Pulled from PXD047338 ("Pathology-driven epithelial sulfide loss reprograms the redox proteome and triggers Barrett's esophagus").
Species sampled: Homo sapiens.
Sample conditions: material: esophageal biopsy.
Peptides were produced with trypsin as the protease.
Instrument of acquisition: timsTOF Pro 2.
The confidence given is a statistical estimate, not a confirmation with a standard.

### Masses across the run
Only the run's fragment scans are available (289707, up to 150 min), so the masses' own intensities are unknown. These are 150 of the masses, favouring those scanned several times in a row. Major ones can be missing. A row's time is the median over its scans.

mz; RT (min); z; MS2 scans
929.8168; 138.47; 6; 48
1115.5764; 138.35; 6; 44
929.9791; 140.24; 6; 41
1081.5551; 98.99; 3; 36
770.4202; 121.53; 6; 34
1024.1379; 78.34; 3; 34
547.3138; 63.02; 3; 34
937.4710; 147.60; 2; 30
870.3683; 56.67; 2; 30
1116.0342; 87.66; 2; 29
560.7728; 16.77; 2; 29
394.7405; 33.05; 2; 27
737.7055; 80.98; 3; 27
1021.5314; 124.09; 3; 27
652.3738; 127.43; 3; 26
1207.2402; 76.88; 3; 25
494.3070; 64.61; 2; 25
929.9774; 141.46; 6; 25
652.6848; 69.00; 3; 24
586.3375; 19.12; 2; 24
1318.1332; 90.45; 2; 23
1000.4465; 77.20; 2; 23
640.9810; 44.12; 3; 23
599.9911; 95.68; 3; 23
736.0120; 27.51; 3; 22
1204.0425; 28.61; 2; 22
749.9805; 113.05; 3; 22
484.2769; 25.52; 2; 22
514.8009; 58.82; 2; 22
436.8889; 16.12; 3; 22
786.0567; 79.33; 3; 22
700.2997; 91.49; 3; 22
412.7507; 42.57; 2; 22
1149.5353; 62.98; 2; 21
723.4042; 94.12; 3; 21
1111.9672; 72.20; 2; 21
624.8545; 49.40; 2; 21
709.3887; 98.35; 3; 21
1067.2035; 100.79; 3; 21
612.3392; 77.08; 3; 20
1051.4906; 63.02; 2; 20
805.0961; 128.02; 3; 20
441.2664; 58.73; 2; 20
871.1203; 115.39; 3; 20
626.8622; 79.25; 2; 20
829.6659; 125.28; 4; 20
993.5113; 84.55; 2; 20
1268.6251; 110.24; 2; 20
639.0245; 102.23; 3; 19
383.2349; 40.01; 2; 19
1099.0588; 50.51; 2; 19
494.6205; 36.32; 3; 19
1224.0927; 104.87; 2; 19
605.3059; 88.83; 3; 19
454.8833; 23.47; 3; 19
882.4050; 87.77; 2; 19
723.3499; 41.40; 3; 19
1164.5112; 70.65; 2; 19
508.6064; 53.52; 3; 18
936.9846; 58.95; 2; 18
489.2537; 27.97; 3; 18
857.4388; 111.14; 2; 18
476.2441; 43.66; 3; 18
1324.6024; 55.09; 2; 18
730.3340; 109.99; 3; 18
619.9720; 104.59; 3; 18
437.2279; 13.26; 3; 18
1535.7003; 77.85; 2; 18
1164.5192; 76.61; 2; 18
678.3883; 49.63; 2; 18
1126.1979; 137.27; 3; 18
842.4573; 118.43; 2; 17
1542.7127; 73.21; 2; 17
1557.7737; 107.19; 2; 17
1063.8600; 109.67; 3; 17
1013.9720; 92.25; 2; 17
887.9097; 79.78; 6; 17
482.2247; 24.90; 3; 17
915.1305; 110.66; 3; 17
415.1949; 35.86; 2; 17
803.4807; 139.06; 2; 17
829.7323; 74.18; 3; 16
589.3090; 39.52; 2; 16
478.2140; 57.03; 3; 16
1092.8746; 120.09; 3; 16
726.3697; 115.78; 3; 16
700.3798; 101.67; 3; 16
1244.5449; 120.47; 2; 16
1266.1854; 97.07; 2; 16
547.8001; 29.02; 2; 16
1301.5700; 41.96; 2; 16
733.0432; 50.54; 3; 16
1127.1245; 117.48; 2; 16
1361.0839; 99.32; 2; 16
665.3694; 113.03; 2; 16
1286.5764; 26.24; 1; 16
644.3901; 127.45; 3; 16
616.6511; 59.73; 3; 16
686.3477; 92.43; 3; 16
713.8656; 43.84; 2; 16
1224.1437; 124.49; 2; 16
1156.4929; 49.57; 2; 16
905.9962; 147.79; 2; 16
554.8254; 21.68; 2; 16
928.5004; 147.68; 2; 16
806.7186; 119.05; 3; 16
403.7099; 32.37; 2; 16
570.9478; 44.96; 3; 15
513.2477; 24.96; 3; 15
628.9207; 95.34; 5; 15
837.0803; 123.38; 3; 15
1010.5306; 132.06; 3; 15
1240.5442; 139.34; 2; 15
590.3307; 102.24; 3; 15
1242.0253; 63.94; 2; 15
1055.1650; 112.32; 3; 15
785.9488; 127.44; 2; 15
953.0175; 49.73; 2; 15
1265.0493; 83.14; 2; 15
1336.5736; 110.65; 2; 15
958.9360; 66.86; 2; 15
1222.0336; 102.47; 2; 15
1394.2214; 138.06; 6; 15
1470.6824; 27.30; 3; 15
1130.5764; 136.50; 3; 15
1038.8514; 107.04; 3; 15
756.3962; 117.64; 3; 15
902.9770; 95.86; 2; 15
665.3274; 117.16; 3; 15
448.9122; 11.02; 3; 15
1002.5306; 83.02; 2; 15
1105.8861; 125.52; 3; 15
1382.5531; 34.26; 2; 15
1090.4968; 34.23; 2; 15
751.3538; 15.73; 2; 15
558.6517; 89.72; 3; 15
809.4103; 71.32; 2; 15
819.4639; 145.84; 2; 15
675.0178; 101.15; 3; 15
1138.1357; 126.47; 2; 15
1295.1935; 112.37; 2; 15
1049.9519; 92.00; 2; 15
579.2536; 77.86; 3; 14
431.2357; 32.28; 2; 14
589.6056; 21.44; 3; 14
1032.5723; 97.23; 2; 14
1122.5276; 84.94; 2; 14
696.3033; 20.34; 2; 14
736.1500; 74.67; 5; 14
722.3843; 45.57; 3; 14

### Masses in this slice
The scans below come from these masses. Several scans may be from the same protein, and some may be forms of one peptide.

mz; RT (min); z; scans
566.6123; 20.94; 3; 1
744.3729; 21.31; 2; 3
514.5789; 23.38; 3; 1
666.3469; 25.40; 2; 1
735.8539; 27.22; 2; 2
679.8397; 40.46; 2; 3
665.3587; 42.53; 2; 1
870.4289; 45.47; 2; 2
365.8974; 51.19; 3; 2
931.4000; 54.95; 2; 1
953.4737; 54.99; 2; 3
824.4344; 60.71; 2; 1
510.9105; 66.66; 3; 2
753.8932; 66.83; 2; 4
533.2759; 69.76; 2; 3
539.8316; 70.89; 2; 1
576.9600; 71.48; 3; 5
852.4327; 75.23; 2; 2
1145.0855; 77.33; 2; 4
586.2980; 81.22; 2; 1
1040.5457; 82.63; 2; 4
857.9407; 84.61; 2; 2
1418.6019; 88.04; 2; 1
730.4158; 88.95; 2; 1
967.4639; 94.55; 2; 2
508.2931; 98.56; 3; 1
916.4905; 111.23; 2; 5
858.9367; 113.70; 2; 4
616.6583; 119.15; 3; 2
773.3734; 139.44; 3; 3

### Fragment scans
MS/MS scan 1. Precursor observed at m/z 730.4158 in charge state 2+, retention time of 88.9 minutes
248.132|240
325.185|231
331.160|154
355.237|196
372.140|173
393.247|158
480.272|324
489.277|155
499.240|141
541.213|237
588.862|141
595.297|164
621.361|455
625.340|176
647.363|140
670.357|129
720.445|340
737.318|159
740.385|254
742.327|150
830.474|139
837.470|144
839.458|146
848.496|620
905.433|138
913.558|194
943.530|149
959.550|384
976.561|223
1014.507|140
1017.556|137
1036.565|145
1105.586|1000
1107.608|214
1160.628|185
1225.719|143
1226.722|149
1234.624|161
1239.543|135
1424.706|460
Peak labels: y9 = 1105.59 | y7 = 848.50 | y5 = 621.36 | y6 = 720.45 | y8-NH3++ = 480.27 | b7 = 740.39 | y8 = 976.56 | b4 = 355.24 | b6-NH3 = 595.30 | y11-CH4SO iso1 = 1226.72 | b8 = 839.46 | y11-CH4SO = 1225.72 | y7-H2O = 830.47
Rank 1: VAALEQQVLM[+15.9949]LTK
Match confidence: 0.90
Source protein: TBC1 domain family member 2A (TBC1D2, Q9BYX2)

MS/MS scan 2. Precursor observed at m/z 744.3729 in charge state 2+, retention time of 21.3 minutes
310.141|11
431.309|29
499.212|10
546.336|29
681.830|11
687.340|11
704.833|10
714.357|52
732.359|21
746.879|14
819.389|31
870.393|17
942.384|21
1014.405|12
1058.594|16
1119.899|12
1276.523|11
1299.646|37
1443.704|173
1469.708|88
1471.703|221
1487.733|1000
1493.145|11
Peak labels: y7-H2O = 714.36 | y13-H2O = 1299.65 | y8 = 819.39 | y7 = 732.36
Rank 1: AVQGAELSEAGN[+0.9840]GKR
Match confidence: 0.50
Source protein: Zinc finger ZZ-type and EF-hand domain-containing protein 1 (ZZEF1, O43149), if the peptide is right

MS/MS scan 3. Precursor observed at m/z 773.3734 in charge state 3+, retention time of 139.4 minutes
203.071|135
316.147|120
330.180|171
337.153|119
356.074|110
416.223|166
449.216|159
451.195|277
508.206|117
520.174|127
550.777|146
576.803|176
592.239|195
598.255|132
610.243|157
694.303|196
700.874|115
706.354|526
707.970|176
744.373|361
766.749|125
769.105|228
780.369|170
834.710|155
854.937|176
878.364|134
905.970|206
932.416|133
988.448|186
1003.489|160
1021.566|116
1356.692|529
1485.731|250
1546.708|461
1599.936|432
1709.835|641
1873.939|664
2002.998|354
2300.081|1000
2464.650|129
Peak labels: y15 = 1873.94 | y11 = 1356.69 | y16 = 2003.00 | y12 = 1485.73 | b5 = 592.24 | y14-H2O++ = 854.94 | b3 = 316.15 | y8 = 1021.57
Rank 1: SDLEM[+15.9949]QIESFTEELAYLRK
Match confidence: 0.90
Source protein: Keratin, type I cytoskeletal 24 (KRT24, Q2M2I5) (or a close relative), a common contaminant

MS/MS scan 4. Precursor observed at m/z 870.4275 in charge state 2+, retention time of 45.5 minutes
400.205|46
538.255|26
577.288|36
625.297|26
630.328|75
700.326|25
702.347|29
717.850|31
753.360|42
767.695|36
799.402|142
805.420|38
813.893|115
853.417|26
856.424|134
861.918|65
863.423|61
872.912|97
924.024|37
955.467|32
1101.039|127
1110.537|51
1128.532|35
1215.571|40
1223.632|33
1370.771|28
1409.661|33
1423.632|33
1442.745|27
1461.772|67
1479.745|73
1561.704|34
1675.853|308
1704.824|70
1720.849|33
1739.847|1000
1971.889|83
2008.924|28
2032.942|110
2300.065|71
Peak labels: y13++ = 813.89 | b5 = 630.33 | y12 = 1479.75 | parent-NH3++ = 861.92 | y9 = 1110.54 | y10 = 1223.63 | y4 = 538.26
Rank 1: LM[+15.9949]QQLLESDKYAER
Match confidence: 0.90
Source protein: Stalled ribosome sensor GCN1 (GCN1, Q92616)

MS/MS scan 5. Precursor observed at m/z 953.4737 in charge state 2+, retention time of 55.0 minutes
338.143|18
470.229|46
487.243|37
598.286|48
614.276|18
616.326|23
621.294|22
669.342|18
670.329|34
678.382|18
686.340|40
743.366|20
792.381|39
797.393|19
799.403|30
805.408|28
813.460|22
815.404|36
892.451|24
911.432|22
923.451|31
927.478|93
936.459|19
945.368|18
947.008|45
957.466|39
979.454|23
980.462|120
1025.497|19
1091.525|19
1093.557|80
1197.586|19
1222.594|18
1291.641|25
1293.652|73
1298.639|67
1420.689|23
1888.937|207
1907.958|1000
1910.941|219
Peak labels: b9 = 927.48 | b6-NH3 = 598.29 | b5-NH3 = 470.23 | b7 = 686.34 | b5 = 487.24 | y14 = 1291.64 | y10 = 892.45 | y11 = 979.45 | b8-NH3 = 797.39
Rank 1: QSASLQAQISTDAGAATSAK
Match confidence: 0.90
Source protein: Keratin, type I cytoskeletal 24 (KRT24, Q2M2I5) (or a close relative), a common contaminant

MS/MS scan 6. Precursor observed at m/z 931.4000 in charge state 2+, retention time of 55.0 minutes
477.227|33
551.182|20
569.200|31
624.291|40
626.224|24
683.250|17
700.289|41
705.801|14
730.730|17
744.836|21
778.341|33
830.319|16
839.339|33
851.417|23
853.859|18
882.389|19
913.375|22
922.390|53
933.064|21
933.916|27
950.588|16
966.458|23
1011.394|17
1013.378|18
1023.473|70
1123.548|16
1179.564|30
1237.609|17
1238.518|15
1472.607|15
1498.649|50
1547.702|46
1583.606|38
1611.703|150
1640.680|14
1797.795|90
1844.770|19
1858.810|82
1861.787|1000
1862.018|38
Peak labels: y19 = 1611.70 | y11 = 1023.47 | parent-H2O++ = 922.39 | y19-CH4SO = 1547.70 | y6 = 624.29 | y5 = 477.23 | b10 = 839.34 | b6 = 569.20 | y13 = 1179.56 | b7 = 626.22 | y9 = 851.42 | y10 = 966.46 | b6-H2O = 551.18 | b8 = 683.25 | b12 = 1011.39 | b15 = 1238.52 | b17 = 1472.61
Rank 1: SYGGGM[+15.9949]GGGVGDGGLFSGGEK
Match confidence: 0.99
Source protein: Keratin, type I cytoskeletal 24 (KRT24, Q2M2I5) (or a close relative), a common contaminant

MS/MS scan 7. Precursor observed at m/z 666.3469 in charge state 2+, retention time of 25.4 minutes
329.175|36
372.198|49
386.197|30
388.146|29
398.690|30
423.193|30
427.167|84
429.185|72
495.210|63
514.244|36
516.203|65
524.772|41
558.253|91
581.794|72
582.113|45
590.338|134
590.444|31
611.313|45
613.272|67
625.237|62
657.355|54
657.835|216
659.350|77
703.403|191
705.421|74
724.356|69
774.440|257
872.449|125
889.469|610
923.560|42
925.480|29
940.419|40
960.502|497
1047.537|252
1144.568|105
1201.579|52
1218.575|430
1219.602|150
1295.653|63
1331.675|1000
Peak labels: parent = 1331.68 | y8 = 889.47 | y9 = 960.50 | y7 = 774.44 | y10 = 1047.54 | parent-NH3++ = 657.84 | y6 = 703.40 | y8-NH3 = 872.45 | b6 = 558.25 | b8-H2O = 724.36 | y12-NH3 = 1201.58 | b10-H2O = 940.42 | internal-NSAD = 388.15
Rank 1: LGNSADALESAKR
Match confidence: 0.90
Source protein: Peroxisomal membrane protein 11B (PEX11B, O96011)

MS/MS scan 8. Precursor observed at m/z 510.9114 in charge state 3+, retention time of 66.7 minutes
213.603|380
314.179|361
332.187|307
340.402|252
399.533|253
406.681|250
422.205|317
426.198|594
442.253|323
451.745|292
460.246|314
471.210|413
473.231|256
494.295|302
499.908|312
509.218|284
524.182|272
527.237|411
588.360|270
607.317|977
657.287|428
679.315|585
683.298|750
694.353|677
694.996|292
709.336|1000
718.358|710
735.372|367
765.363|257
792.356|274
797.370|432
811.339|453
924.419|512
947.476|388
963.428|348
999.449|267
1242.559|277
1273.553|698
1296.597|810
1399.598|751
Peak labels: y12++ = 709.34 | y5 = 607.32 | y6-NH3 = 718.36 | b8 = 924.42 | y11-NH3++ = 657.29 | y6 = 735.37 | y3-H2O = 314.18 | y4 = 460.25 | y3 = 332.19 | y8++ = 509.22
Rank 1: ISSLLEEQFQQGK plus an aluminium ion in place of three protons (+23.958 Da), site not determined
Match confidence: 0.90
Source protein: Small ribosomal subunit protein eS8 (RPS8, P62241)

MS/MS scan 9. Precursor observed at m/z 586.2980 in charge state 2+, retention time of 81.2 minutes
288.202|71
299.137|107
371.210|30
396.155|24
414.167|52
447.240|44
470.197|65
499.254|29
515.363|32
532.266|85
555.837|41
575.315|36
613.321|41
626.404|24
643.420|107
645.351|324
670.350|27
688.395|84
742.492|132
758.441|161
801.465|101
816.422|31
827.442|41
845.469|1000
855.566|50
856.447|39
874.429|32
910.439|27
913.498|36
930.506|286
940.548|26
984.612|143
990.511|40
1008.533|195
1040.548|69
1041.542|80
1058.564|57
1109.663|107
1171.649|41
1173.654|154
Peak labels: y7 = 845.47 | y5 = 645.35 | y8 = 1008.53 | y6 = 758.44 | a2 = 299.14 | y4 = 532.27 | y2 = 288.20 | b3 = 414.17 | y8-H2O = 990.51 | y6-NH3++ = 371.21 | b3-H2O = 396.16
Rank 1: YYSIIEDLR
Match confidence: 0.99
Source protein: Keratin, type I cytoskeletal 24 (KRT24, Q2M2I5) (or a close relative), a common contaminant

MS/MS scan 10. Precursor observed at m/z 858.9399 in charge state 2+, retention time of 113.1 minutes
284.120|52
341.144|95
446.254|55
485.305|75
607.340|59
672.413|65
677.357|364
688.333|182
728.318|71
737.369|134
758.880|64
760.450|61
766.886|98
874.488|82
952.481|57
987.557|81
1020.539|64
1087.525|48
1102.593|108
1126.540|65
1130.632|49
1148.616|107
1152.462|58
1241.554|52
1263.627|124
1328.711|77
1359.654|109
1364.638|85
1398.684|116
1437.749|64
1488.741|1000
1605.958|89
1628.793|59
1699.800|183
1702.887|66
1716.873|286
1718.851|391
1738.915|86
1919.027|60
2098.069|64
Peak labels: y13 = 1488.74 | parent = 1716.87 | y11 = 1263.63 | y10 = 1148.62 | internal-PQD = 341.14 | y9-CH4SO = 987.56 | y8 = 952.48
Rank 1: DLPQDPVELAM[+15.9949]FGLR
Match confidence: 0.90
Source protein: Evolutionarily conserved signaling intermediate in Toll pathway, mitochondrial (ECSIT, Q9BQ95)

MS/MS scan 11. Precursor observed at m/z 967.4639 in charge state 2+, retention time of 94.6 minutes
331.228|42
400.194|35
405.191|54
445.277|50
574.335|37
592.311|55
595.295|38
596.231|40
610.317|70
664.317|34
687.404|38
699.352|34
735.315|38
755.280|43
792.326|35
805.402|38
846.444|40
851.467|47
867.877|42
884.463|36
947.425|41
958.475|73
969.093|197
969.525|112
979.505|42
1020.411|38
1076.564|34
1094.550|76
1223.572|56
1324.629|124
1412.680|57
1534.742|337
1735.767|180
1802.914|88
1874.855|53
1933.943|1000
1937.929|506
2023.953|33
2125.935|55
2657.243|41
Peak labels: parent = 1933.94 | y13 = 1534.74 | y11 = 1324.63 | y9 = 1094.55 | parent-H2O++ = 958.48 | b6 = 610.32 | y10 = 1223.57 | b6-H2O = 592.31 | y4 = 445.28 | y3 = 331.23 | y8 = 979.51 | y6 = 687.40
Rank 1: LDGNPITEDEYLENALK
Match confidence: 0.99
Source protein: Guanylate-binding protein 4 (GBP4, Q96PP9)

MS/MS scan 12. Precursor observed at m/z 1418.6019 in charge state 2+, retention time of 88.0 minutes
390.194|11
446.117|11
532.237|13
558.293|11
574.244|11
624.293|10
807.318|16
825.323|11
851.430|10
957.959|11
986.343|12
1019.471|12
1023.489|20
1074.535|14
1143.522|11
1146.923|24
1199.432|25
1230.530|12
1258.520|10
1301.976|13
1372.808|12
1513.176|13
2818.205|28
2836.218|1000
Compared with scan 6, the neutral mass is about 974.40 Da heavier. The peaks in common include scan 6's y6, y9 and y11.
Peak labels: parent = 2836.22 | y11 = 1023.49 | y4 = 390.19 | y9 = 851.43 | y6 = 624.29
Rank 1: FSSGATGGFYSYGGGM[+15.9949]GGGVGDGGLFSGGEK
Match confidence: 0.60
Source protein: Keratin, type I cytoskeletal 24 (KRT24, Q2M2I5) (or a close relative), a common contaminant, if the peptide is right

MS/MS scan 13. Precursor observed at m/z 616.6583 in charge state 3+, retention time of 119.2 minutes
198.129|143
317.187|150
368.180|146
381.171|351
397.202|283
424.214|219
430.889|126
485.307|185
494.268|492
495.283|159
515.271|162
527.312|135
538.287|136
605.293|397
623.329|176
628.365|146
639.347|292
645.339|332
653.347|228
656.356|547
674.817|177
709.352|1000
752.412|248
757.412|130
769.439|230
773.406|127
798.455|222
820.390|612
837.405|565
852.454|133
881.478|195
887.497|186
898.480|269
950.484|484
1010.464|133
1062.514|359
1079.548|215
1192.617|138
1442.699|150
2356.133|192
Peak labels: y6 = 709.35 | y7-NH3 = 820.39 | y7 = 837.41 | b6 = 656.36 | y4 = 494.27 | y8 = 950.48 | y5-NH3 = 605.29 | y9-NH3 = 1062.51 | y3 = 381.17 | b4-NH3 = 397.20 | b8 = 898.48 | b7-NH3 = 752.41 | b7 = 769.44 | y9 = 1079.55 | a6 = 628.37 | y10 = 1192.62 | b5 = 527.31
Rank 1: TLQALEIELQSQLAM[+31.9898]K
Match confidence: 0.40
Source protein: Keratin, type I cytoskeletal 24 (KRT24, Q2M2I5) (or a close relative), a common contaminant, if the peptide is right

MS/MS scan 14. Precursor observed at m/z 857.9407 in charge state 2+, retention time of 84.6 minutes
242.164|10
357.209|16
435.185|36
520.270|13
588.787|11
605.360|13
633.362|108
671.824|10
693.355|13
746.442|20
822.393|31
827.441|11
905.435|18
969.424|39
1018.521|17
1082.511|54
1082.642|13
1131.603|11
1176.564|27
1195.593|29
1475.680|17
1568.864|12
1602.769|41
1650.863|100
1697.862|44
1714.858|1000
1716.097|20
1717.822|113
Peak labels: parent = 1714.86 | b5 = 633.36 | y8 = 1082.51 | y7 = 969.42 | y6 = 822.39 | y9 = 1195.59 | b6 = 746.44 | y7-CH4SO = 905.44 | b3 = 357.21 | y5 = 693.36 | b4 = 520.27 | a5 = 605.36 | y9-CH4SO = 1131.60
Rank 1: IKDYLLM[+15.9949]EEEFIR
Match confidence: 0.99
Source protein: 26S proteasome regulatory subunit 4 (PSMC1, P62191)

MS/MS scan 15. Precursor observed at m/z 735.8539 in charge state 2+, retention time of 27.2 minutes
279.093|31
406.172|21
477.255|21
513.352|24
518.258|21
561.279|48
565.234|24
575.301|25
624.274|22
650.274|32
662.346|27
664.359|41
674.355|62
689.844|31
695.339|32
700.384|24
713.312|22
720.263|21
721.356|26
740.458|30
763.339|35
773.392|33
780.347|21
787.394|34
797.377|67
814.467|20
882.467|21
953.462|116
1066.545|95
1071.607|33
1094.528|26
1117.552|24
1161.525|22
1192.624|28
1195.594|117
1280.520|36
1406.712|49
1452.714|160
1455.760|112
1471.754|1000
Peak labels: y11 = 1195.59 | y9 = 953.46 | y10 = 1066.55 | y7 = 797.38 | b6 = 674.36 | y12++ = 662.35 | y7-NH3 = 780.35 | b4 = 518.26
Rank 1: M[+15.9949]KELGVSTNANYK
Match confidence: 0.90
Source protein: Ubiquitin-like domain-containing CTD phosphatase 1 (UBLCP1, Q8WVY7)

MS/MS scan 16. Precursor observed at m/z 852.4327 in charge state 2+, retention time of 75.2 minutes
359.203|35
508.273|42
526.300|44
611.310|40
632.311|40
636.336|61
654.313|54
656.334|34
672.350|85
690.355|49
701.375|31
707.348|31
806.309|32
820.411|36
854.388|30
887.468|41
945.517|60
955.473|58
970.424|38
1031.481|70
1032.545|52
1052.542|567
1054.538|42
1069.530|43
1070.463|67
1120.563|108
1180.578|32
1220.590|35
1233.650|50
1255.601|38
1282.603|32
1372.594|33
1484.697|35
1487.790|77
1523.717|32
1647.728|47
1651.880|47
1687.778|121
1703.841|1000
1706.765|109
Peak labels: b11 = 1031.48 | y13-H2O++ = 636.34 | b14-NH3 = 1255.60 | y8 = 820.41 | b8 = 656.33
Rank 1: SGAAQGLAEVM[+15.9949]AGLGVEK
Match confidence: 0.60
Source protein: Stalled ribosome sensor GCN1 (GCN1, Q92616), if the peptide is right

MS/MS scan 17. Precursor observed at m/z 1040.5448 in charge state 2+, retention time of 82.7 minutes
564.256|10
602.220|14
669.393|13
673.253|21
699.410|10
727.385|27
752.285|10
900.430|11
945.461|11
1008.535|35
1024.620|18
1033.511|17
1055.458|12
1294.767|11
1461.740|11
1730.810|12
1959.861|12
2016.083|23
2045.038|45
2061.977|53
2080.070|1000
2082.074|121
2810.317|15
Peak labels: b7 = 673.25 | y9 = 1024.62 | b6 = 602.22 | y6 = 669.39 | y12 = 1294.77
Rank 1: [-17.0265]-QGNM[+15.9949]TAALQAALKNPPINTK
Match confidence: 0.90
Source protein: Actin-related protein 2/3 complex subunit 5 (ARPC5, O15511)

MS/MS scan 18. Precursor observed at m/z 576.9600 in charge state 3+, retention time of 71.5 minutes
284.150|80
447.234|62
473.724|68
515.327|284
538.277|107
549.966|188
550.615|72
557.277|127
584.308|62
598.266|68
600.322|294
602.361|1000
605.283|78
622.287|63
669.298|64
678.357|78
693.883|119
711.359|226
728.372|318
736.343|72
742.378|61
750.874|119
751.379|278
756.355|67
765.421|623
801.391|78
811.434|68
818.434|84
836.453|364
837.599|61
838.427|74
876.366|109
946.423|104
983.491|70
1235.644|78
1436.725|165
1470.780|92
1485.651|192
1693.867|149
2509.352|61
Peak labels: y5 = 602.36 | y6 = 765.42 | y7 = 836.45 | b6-H2O = 728.37 | y4 = 515.33 | y12++ = 750.87 | b8-H2O = 946.42 | y7-H2O = 818.43 | y8 = 983.49 | b8-H2O++ = 473.72 | y12-NH3++ = 742.38
Rank 1: EVNKFQM[+15.9949]AYSNLLR
Match confidence: 0.90
Source protein: Signal recognition particle 14 kDa protein (SRP14, P37108)

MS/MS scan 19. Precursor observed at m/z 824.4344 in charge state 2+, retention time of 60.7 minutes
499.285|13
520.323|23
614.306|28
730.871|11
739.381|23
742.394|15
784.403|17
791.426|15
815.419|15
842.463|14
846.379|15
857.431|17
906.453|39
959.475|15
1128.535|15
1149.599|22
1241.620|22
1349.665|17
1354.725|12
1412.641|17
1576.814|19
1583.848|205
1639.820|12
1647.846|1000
Peak labels: parent = 1647.85 | y8 = 906.45 | b6 = 614.31 | y13++ = 739.38 | y4 = 520.32 | y10 = 1149.60 | b12 = 1241.62 | y14 = 1576.81 | y12 = 1349.67 | b8 = 857.43 | b7 = 742.39 | parent-H2O++ = 815.42 | y7 = 791.43 | b11 = 1128.54 | b5 = 499.29 | b13 = 1354.73 | y13-NH3++ = 730.87
Rank 1: AVQSLDKN[+0.9840]GVDLLM[+15.9949]K
Match confidence: 0.99
Source protein: Actin-related protein 2/3 complex subunit 5 (ARPC5, O15511)

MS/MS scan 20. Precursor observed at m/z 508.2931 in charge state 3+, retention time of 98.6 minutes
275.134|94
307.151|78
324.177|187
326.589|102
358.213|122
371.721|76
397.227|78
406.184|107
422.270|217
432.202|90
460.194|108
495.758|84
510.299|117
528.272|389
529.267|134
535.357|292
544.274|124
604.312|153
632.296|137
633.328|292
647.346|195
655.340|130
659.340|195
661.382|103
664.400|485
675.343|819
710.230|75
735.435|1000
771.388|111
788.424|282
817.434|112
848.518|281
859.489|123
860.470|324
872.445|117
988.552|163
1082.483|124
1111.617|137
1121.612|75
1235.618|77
Peak labels: y6 = 735.44 | b6 = 675.34 | y5 = 664.40 | b5 = 528.27 | y4 = 535.36 | b7 = 788.42 | y7 = 848.52 | y3 = 422.27 | a6 = 647.35 | y10-NH3++ = 604.31
Rank 1: AKVNDFLAEIFKK
Match confidence: 0.99
Source protein: Cytoskeleton-associated protein 5 (CKAP5, Q14008)

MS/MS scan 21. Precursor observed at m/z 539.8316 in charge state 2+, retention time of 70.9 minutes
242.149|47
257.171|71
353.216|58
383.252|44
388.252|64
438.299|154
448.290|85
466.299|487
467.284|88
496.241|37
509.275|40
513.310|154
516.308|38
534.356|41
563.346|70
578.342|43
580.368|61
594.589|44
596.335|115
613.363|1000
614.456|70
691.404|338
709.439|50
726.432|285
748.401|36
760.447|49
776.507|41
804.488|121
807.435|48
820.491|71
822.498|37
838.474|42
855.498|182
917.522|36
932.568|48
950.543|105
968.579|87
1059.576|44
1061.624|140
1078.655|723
Peak labels: y5 = 613.36 | parent = 1078.66 | b4 = 466.30 | b6 = 691.40 | y6 = 726.43 | b7 = 804.49 | y5-NH3 = 596.34 | b4-H2O = 448.29 | b5 = 563.35 | y3 = 388.25 | b3 = 353.22 | internal-QI = 242.15 | y4 = 516.31
Rank 1: [-17.0265]-QLKLPQIQK
Match confidence: 0.99
Source protein: Charged multivesicular body protein 2a (CHMP2A, O43633)

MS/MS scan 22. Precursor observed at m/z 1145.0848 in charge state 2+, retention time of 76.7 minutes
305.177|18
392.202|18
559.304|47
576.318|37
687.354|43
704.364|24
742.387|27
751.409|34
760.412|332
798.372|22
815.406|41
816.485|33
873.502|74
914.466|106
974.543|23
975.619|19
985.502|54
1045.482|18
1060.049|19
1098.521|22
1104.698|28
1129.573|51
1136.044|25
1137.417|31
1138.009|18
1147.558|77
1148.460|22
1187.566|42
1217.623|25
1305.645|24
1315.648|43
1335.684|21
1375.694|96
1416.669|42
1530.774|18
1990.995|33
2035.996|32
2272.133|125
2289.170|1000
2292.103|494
Peak labels: none made
Rank 1: none found

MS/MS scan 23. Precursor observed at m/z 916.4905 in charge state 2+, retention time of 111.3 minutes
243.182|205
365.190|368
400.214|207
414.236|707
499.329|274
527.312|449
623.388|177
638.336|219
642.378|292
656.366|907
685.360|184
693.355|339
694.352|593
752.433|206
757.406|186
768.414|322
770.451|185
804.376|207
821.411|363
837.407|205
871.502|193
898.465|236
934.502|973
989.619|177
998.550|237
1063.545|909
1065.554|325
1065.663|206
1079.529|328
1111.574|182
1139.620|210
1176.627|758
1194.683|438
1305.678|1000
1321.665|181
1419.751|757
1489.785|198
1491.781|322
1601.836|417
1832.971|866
Peak labels: y11 = 1305.68 | y8 = 934.50 | y9 = 1063.55 | b6 = 656.37 | y10 = 1176.63 | b4 = 414.24 | b5 = 527.31 | y3 = 365.19 | y7 = 821.41 | y6 = 693.36 | b10 = 1139.62 | y7-NH3 = 804.38 | b7-NH3 = 752.43 | y13 = 1489.79
Rank 1: TLQALEIELQSQLAM[+15.9949]K
Match confidence: 0.99
Source protein: Keratin, type I cytoskeletal 24 (KRT24, Q2M2I5) (or a close relative), a common contaminant

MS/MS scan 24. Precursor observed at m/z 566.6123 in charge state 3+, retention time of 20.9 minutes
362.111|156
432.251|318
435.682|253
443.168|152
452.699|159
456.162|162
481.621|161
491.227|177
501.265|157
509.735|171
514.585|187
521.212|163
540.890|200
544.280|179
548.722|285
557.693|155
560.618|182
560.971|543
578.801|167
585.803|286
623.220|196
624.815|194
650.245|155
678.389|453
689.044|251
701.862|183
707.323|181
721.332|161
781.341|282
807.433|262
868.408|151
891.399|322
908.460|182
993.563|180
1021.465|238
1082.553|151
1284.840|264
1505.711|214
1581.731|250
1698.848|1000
Peak labels: y5 = 678.39 | b9 = 891.40 | y3 = 432.25 | y6 = 807.43 | y14-NH3 = 1581.73 | b14-H2O = 1505.71 | y13+++ = 514.59 | y12++ = 707.32 | y9 = 1082.55
Rank 1: VGKEDSSSTEFVEKR
Match confidence: 0.90
Source protein: Sorting nexin-2 (SNX2, O60749)

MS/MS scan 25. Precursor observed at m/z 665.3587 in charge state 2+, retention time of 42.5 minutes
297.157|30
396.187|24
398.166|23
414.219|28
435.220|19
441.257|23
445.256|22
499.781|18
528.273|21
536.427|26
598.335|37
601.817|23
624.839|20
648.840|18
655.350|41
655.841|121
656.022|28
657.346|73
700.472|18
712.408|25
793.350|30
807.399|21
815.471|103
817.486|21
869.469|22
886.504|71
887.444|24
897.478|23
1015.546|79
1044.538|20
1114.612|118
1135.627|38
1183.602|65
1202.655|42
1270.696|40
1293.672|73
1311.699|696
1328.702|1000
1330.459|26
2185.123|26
Peak labels: y10 = 1114.61 | y7 = 815.47 | y9 = 1015.55 | y8 = 886.50 | b11 = 1183.60 | b3-H2O = 297.16 | y8-NH3 = 869.47
Rank 1: QSVEADINGLRK
Match confidence: 0.90
Source protein: Keratin, type I cytoskeletal 24 (KRT24, Q2M2I5) (or a close relative), a common contaminant

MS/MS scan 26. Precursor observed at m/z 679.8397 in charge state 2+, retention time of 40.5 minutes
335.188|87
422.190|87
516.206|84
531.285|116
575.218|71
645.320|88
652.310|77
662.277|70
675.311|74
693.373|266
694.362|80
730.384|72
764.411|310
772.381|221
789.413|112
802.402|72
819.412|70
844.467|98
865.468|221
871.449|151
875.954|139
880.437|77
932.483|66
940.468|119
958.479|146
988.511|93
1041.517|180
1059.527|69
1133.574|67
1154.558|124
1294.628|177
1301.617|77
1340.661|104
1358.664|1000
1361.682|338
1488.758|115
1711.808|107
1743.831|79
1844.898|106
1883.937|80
Peak labels: y4 = 531.29 | b4 = 516.21 | y6 = 730.38
Rank 1: [-17.0265]-QKEM[+15.9949]LQAQLDR
Match confidence: 0.90
Source protein: Stalled ribosome sensor GCN1 (GCN1, Q92616)

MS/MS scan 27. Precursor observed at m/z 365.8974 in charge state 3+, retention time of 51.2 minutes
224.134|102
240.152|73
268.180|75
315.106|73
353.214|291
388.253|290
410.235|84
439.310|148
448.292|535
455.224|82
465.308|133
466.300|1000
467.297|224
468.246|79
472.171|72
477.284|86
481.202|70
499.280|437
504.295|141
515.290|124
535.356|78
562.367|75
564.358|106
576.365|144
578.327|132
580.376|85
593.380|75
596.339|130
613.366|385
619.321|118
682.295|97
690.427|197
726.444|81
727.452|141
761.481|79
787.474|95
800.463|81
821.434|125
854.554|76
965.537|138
Relative to scan 21, the neutral mass is about 17.02 Da heavier. Shared peaks include scan 21's y3, y5 and y6. Shifted by that mass: scan 21's b5 to 580.38.
Peak labels: b4-NH3 = 466.30 | y4-NH3 = 499.28 | y5 = 613.37 | b3-NH3 = 353.21 | y3 = 388.25 | internal-KLPQ = 467.30 | b6-H2O = 690.43 | b4-H2O = 465.31 | y5-NH3 = 596.34 | b2-H2O = 224.13 | b5 = 580.38 | y6 = 726.44 | y7 = 854.55 | b5-H2O = 562.37
Rank 1: QLKLPQIQK
Match confidence: 0.99
Source protein: Charged multivesicular body protein 2a (CHMP2A, O43633)

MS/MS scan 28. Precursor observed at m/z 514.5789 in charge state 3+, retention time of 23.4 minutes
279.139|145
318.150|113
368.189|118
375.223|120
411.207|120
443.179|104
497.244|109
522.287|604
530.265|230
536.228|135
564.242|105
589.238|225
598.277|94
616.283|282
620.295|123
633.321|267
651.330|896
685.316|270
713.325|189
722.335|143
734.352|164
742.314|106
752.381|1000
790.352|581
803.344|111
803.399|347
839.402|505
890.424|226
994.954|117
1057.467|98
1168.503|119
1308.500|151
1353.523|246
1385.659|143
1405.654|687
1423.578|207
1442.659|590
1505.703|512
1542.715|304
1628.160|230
Peak labels: y6 = 752.38 | y5 = 651.33 | y4 = 522.29 | y13 = 1442.66 | b8 = 790.35 | y7 = 839.40 | b6 = 616.28 | b7-H2O = 685.32 | y5-H2O = 633.32 | y13-NH3++ = 713.33 | y6-H2O = 734.35 | y12 = 1385.66 | y3 = 375.22 | y7-H2O++ = 411.21 | b6-H2O = 598.28
Rank 1: VGKEDSSSTEFVEK
Match confidence: 0.99
Source protein: Sorting nexin-2 (SNX2, O60749)

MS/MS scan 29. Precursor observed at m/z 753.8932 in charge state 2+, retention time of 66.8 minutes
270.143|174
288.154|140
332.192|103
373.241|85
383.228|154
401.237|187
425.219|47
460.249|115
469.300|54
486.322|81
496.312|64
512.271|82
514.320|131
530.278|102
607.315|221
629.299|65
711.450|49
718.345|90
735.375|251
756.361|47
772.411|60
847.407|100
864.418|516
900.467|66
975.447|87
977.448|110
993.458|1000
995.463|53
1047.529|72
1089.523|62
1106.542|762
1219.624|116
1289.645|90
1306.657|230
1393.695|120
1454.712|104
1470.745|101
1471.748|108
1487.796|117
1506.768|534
Relative to scan 8, this peptide measures about 23.94 Da lighter. Recurring here: that scan's y3, y4, y5 and y6. Moved by the same mass: that scan's b8 to 900.47.
Peak labels: y8 = 993.46 | y9 = 1106.54 | parent = 1506.77 | y7 = 864.42 | y6 = 735.38 | y11 = 1306.66 | y5 = 607.32 | b4 = 401.24 | b3-H2O = 270.14 | b4-H2O = 383.23 | b3 = 288.15 | b5 = 514.32 | y12 = 1393.70 | y10 = 1219.62 | y4 = 460.25 | y3 = 332.19 | y6-NH3 = 718.35 | y8-H2O = 975.45 | a4 = 373.24 | b9 = 1047.53 | b8 = 900.47 | b5-H2O = 496.31 | y9-NH3 = 1089.52 | b7 = 772.41
Rank 1: ISSLLEEQFQQGK
Match confidence: 0.99
Source protein: Small ribosomal subunit protein eS8 (RPS8, P62241)

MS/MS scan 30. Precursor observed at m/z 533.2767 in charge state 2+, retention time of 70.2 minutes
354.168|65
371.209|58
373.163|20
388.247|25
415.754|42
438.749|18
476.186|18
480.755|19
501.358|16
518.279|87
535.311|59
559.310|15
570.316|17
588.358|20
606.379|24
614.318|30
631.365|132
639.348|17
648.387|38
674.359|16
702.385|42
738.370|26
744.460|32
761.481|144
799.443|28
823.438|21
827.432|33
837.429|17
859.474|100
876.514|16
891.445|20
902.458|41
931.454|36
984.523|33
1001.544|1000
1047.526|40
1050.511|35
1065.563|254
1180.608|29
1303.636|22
Peak labels: y6 = 761.48 | y5-NH3 = 631.37 | y7-NH3 = 859.47 | y4-NH3 = 518.28 | b3-CH4SO = 354.17 | y4 = 535.31 | y3-NH3 = 371.21 | y5 = 648.39 | y6-NH3 = 744.46 | b5-CH4SO = 614.32 | y3 = 388.25 | b7 = 891.45 | y7++ = 438.75 | y7 = 876.51
Rank 1: [+42.0106]-M[+15.9949]DLLFGRR
Match confidence: 0.99
Source protein: Charged multivesicular body protein 2a (CHMP2A, O43633)

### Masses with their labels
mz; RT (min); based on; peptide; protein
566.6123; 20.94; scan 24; VGKEDSSSTEFVEKR; SNX2
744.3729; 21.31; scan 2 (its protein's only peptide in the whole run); AVQGAELSEAGN[+0.9840]GKR (uncertain); ZZEF1, if the peptide is right (rests on one peptide)
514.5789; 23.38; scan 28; VGKEDSSSTEFVEK; SNX2
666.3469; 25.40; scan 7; LGNSADALESAKR; PEX11B
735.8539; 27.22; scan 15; M[+15.9949]KELGVSTNANYK; UBLCP1
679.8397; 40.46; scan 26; [-17.0265]-QKEM[+15.9949]LQAQLDR; GCN1
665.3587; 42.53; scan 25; QSVEADINGLRK; KRT24 (or a close relative), a contaminant
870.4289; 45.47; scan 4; LM[+15.9949]QQLLESDKYAER; GCN1
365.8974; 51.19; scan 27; QLKLPQIQK; CHMP2A
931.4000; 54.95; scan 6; SYGGGM[+15.9949]GGGVGDGGLFSGGEK; KRT24 (or a close relative), a contaminant
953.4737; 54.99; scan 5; QSASLQAQISTDAGAATSAK; KRT24 (or a close relative), a contaminant
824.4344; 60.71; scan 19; AVQSLDKN[+0.9840]GVDLLM[+15.9949]K; ARPC5
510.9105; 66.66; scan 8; ISSLLEEQFQQGK with an aluminium ion in place of three protons (+23.958 Da) (unlocalised); RPS8
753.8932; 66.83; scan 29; ISSLLEEQFQQGK; RPS8
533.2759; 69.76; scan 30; [+42.0106]-M[+15.9949]DLLFGRR; CHMP2A
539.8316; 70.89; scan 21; [-17.0265]-QLKLPQIQK; CHMP2A
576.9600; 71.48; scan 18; EVNKFQM[+15.9949]AYSNLLR; SRP14
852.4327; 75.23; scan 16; SGAAQGLAEVM[+15.9949]AGLGVEK (uncertain); GCN1, if the peptide is right
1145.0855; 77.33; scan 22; unlabelled; -
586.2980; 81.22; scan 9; YYSIIEDLR; KRT24 (or a close relative), a contaminant
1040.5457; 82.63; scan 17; [-17.0265]-QGNM[+15.9949]TAALQAALKNPPINTK; ARPC5
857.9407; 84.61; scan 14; IKDYLLM[+15.9949]EEEFIR; PSMC1
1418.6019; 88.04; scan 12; FSSGATGGFYSYGGGM[+15.9949]GGGVGDGGLFSGGEK (uncertain); KRT24 (or a close relative), a contaminant, if the peptide is right
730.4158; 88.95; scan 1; VAALEQQVLM[+15.9949]LTK; TBC1D2
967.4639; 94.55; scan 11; LDGNPITEDEYLENALK; GBP4
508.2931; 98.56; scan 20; AKVNDFLAEIFKK; CKAP5
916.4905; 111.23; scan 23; TLQALEIELQSQLAM[+15.9949]K; KRT24 (or a close relative), a contaminant
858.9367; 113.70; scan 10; DLPQDPVELAM[+15.9949]FGLR; ECSIT
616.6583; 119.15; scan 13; TLQALEIELQSQLAM[+31.9898]K (only a guess); KRT24 (or a close relative), a contaminant, if the peptide is right
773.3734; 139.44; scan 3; SDLEM[+15.9949]QIESFTEELAYLRK; KRT24 (or a close relative), a contaminant

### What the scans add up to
- Scans 3, 5, 6, 9, 23 and 25: 6 peptides of Keratin, type I cytoskeletal 24 (KRT24, Q2M2I5), a common contaminant. These scans cover residues 121-141, 195-203, 242-253, 263-281, 339-358 and 367-382 of its 525 residues. Scans 12 and 13 may belong here too.
- Scans 4 and 26: 2 peptides of Stalled ribosome sensor GCN1 (GCN1, Q92616). These scans cover residues 830-840 and 1381-1394 of its 2671 residues. Scan 16 may belong here too.
- Scans 17 and 19: 2 peptides of Actin-related protein 2/3 complex subunit 5 (ARPC5, O15511). These scans cover residues 48-67 and 94-108 of its 151 residues.
- Scans 21, 27 and 30: 2 peptides of Charged multivesicular body protein 2a (CHMP2A, O43633). These scans cover residues 1-8 and 116-124 of its 222 residues.
- Scans 24 and 28: 2 peptides of Sorting nexin-2 (SNX2, O60749). These scans cover residues 221-235 of its 519 residues.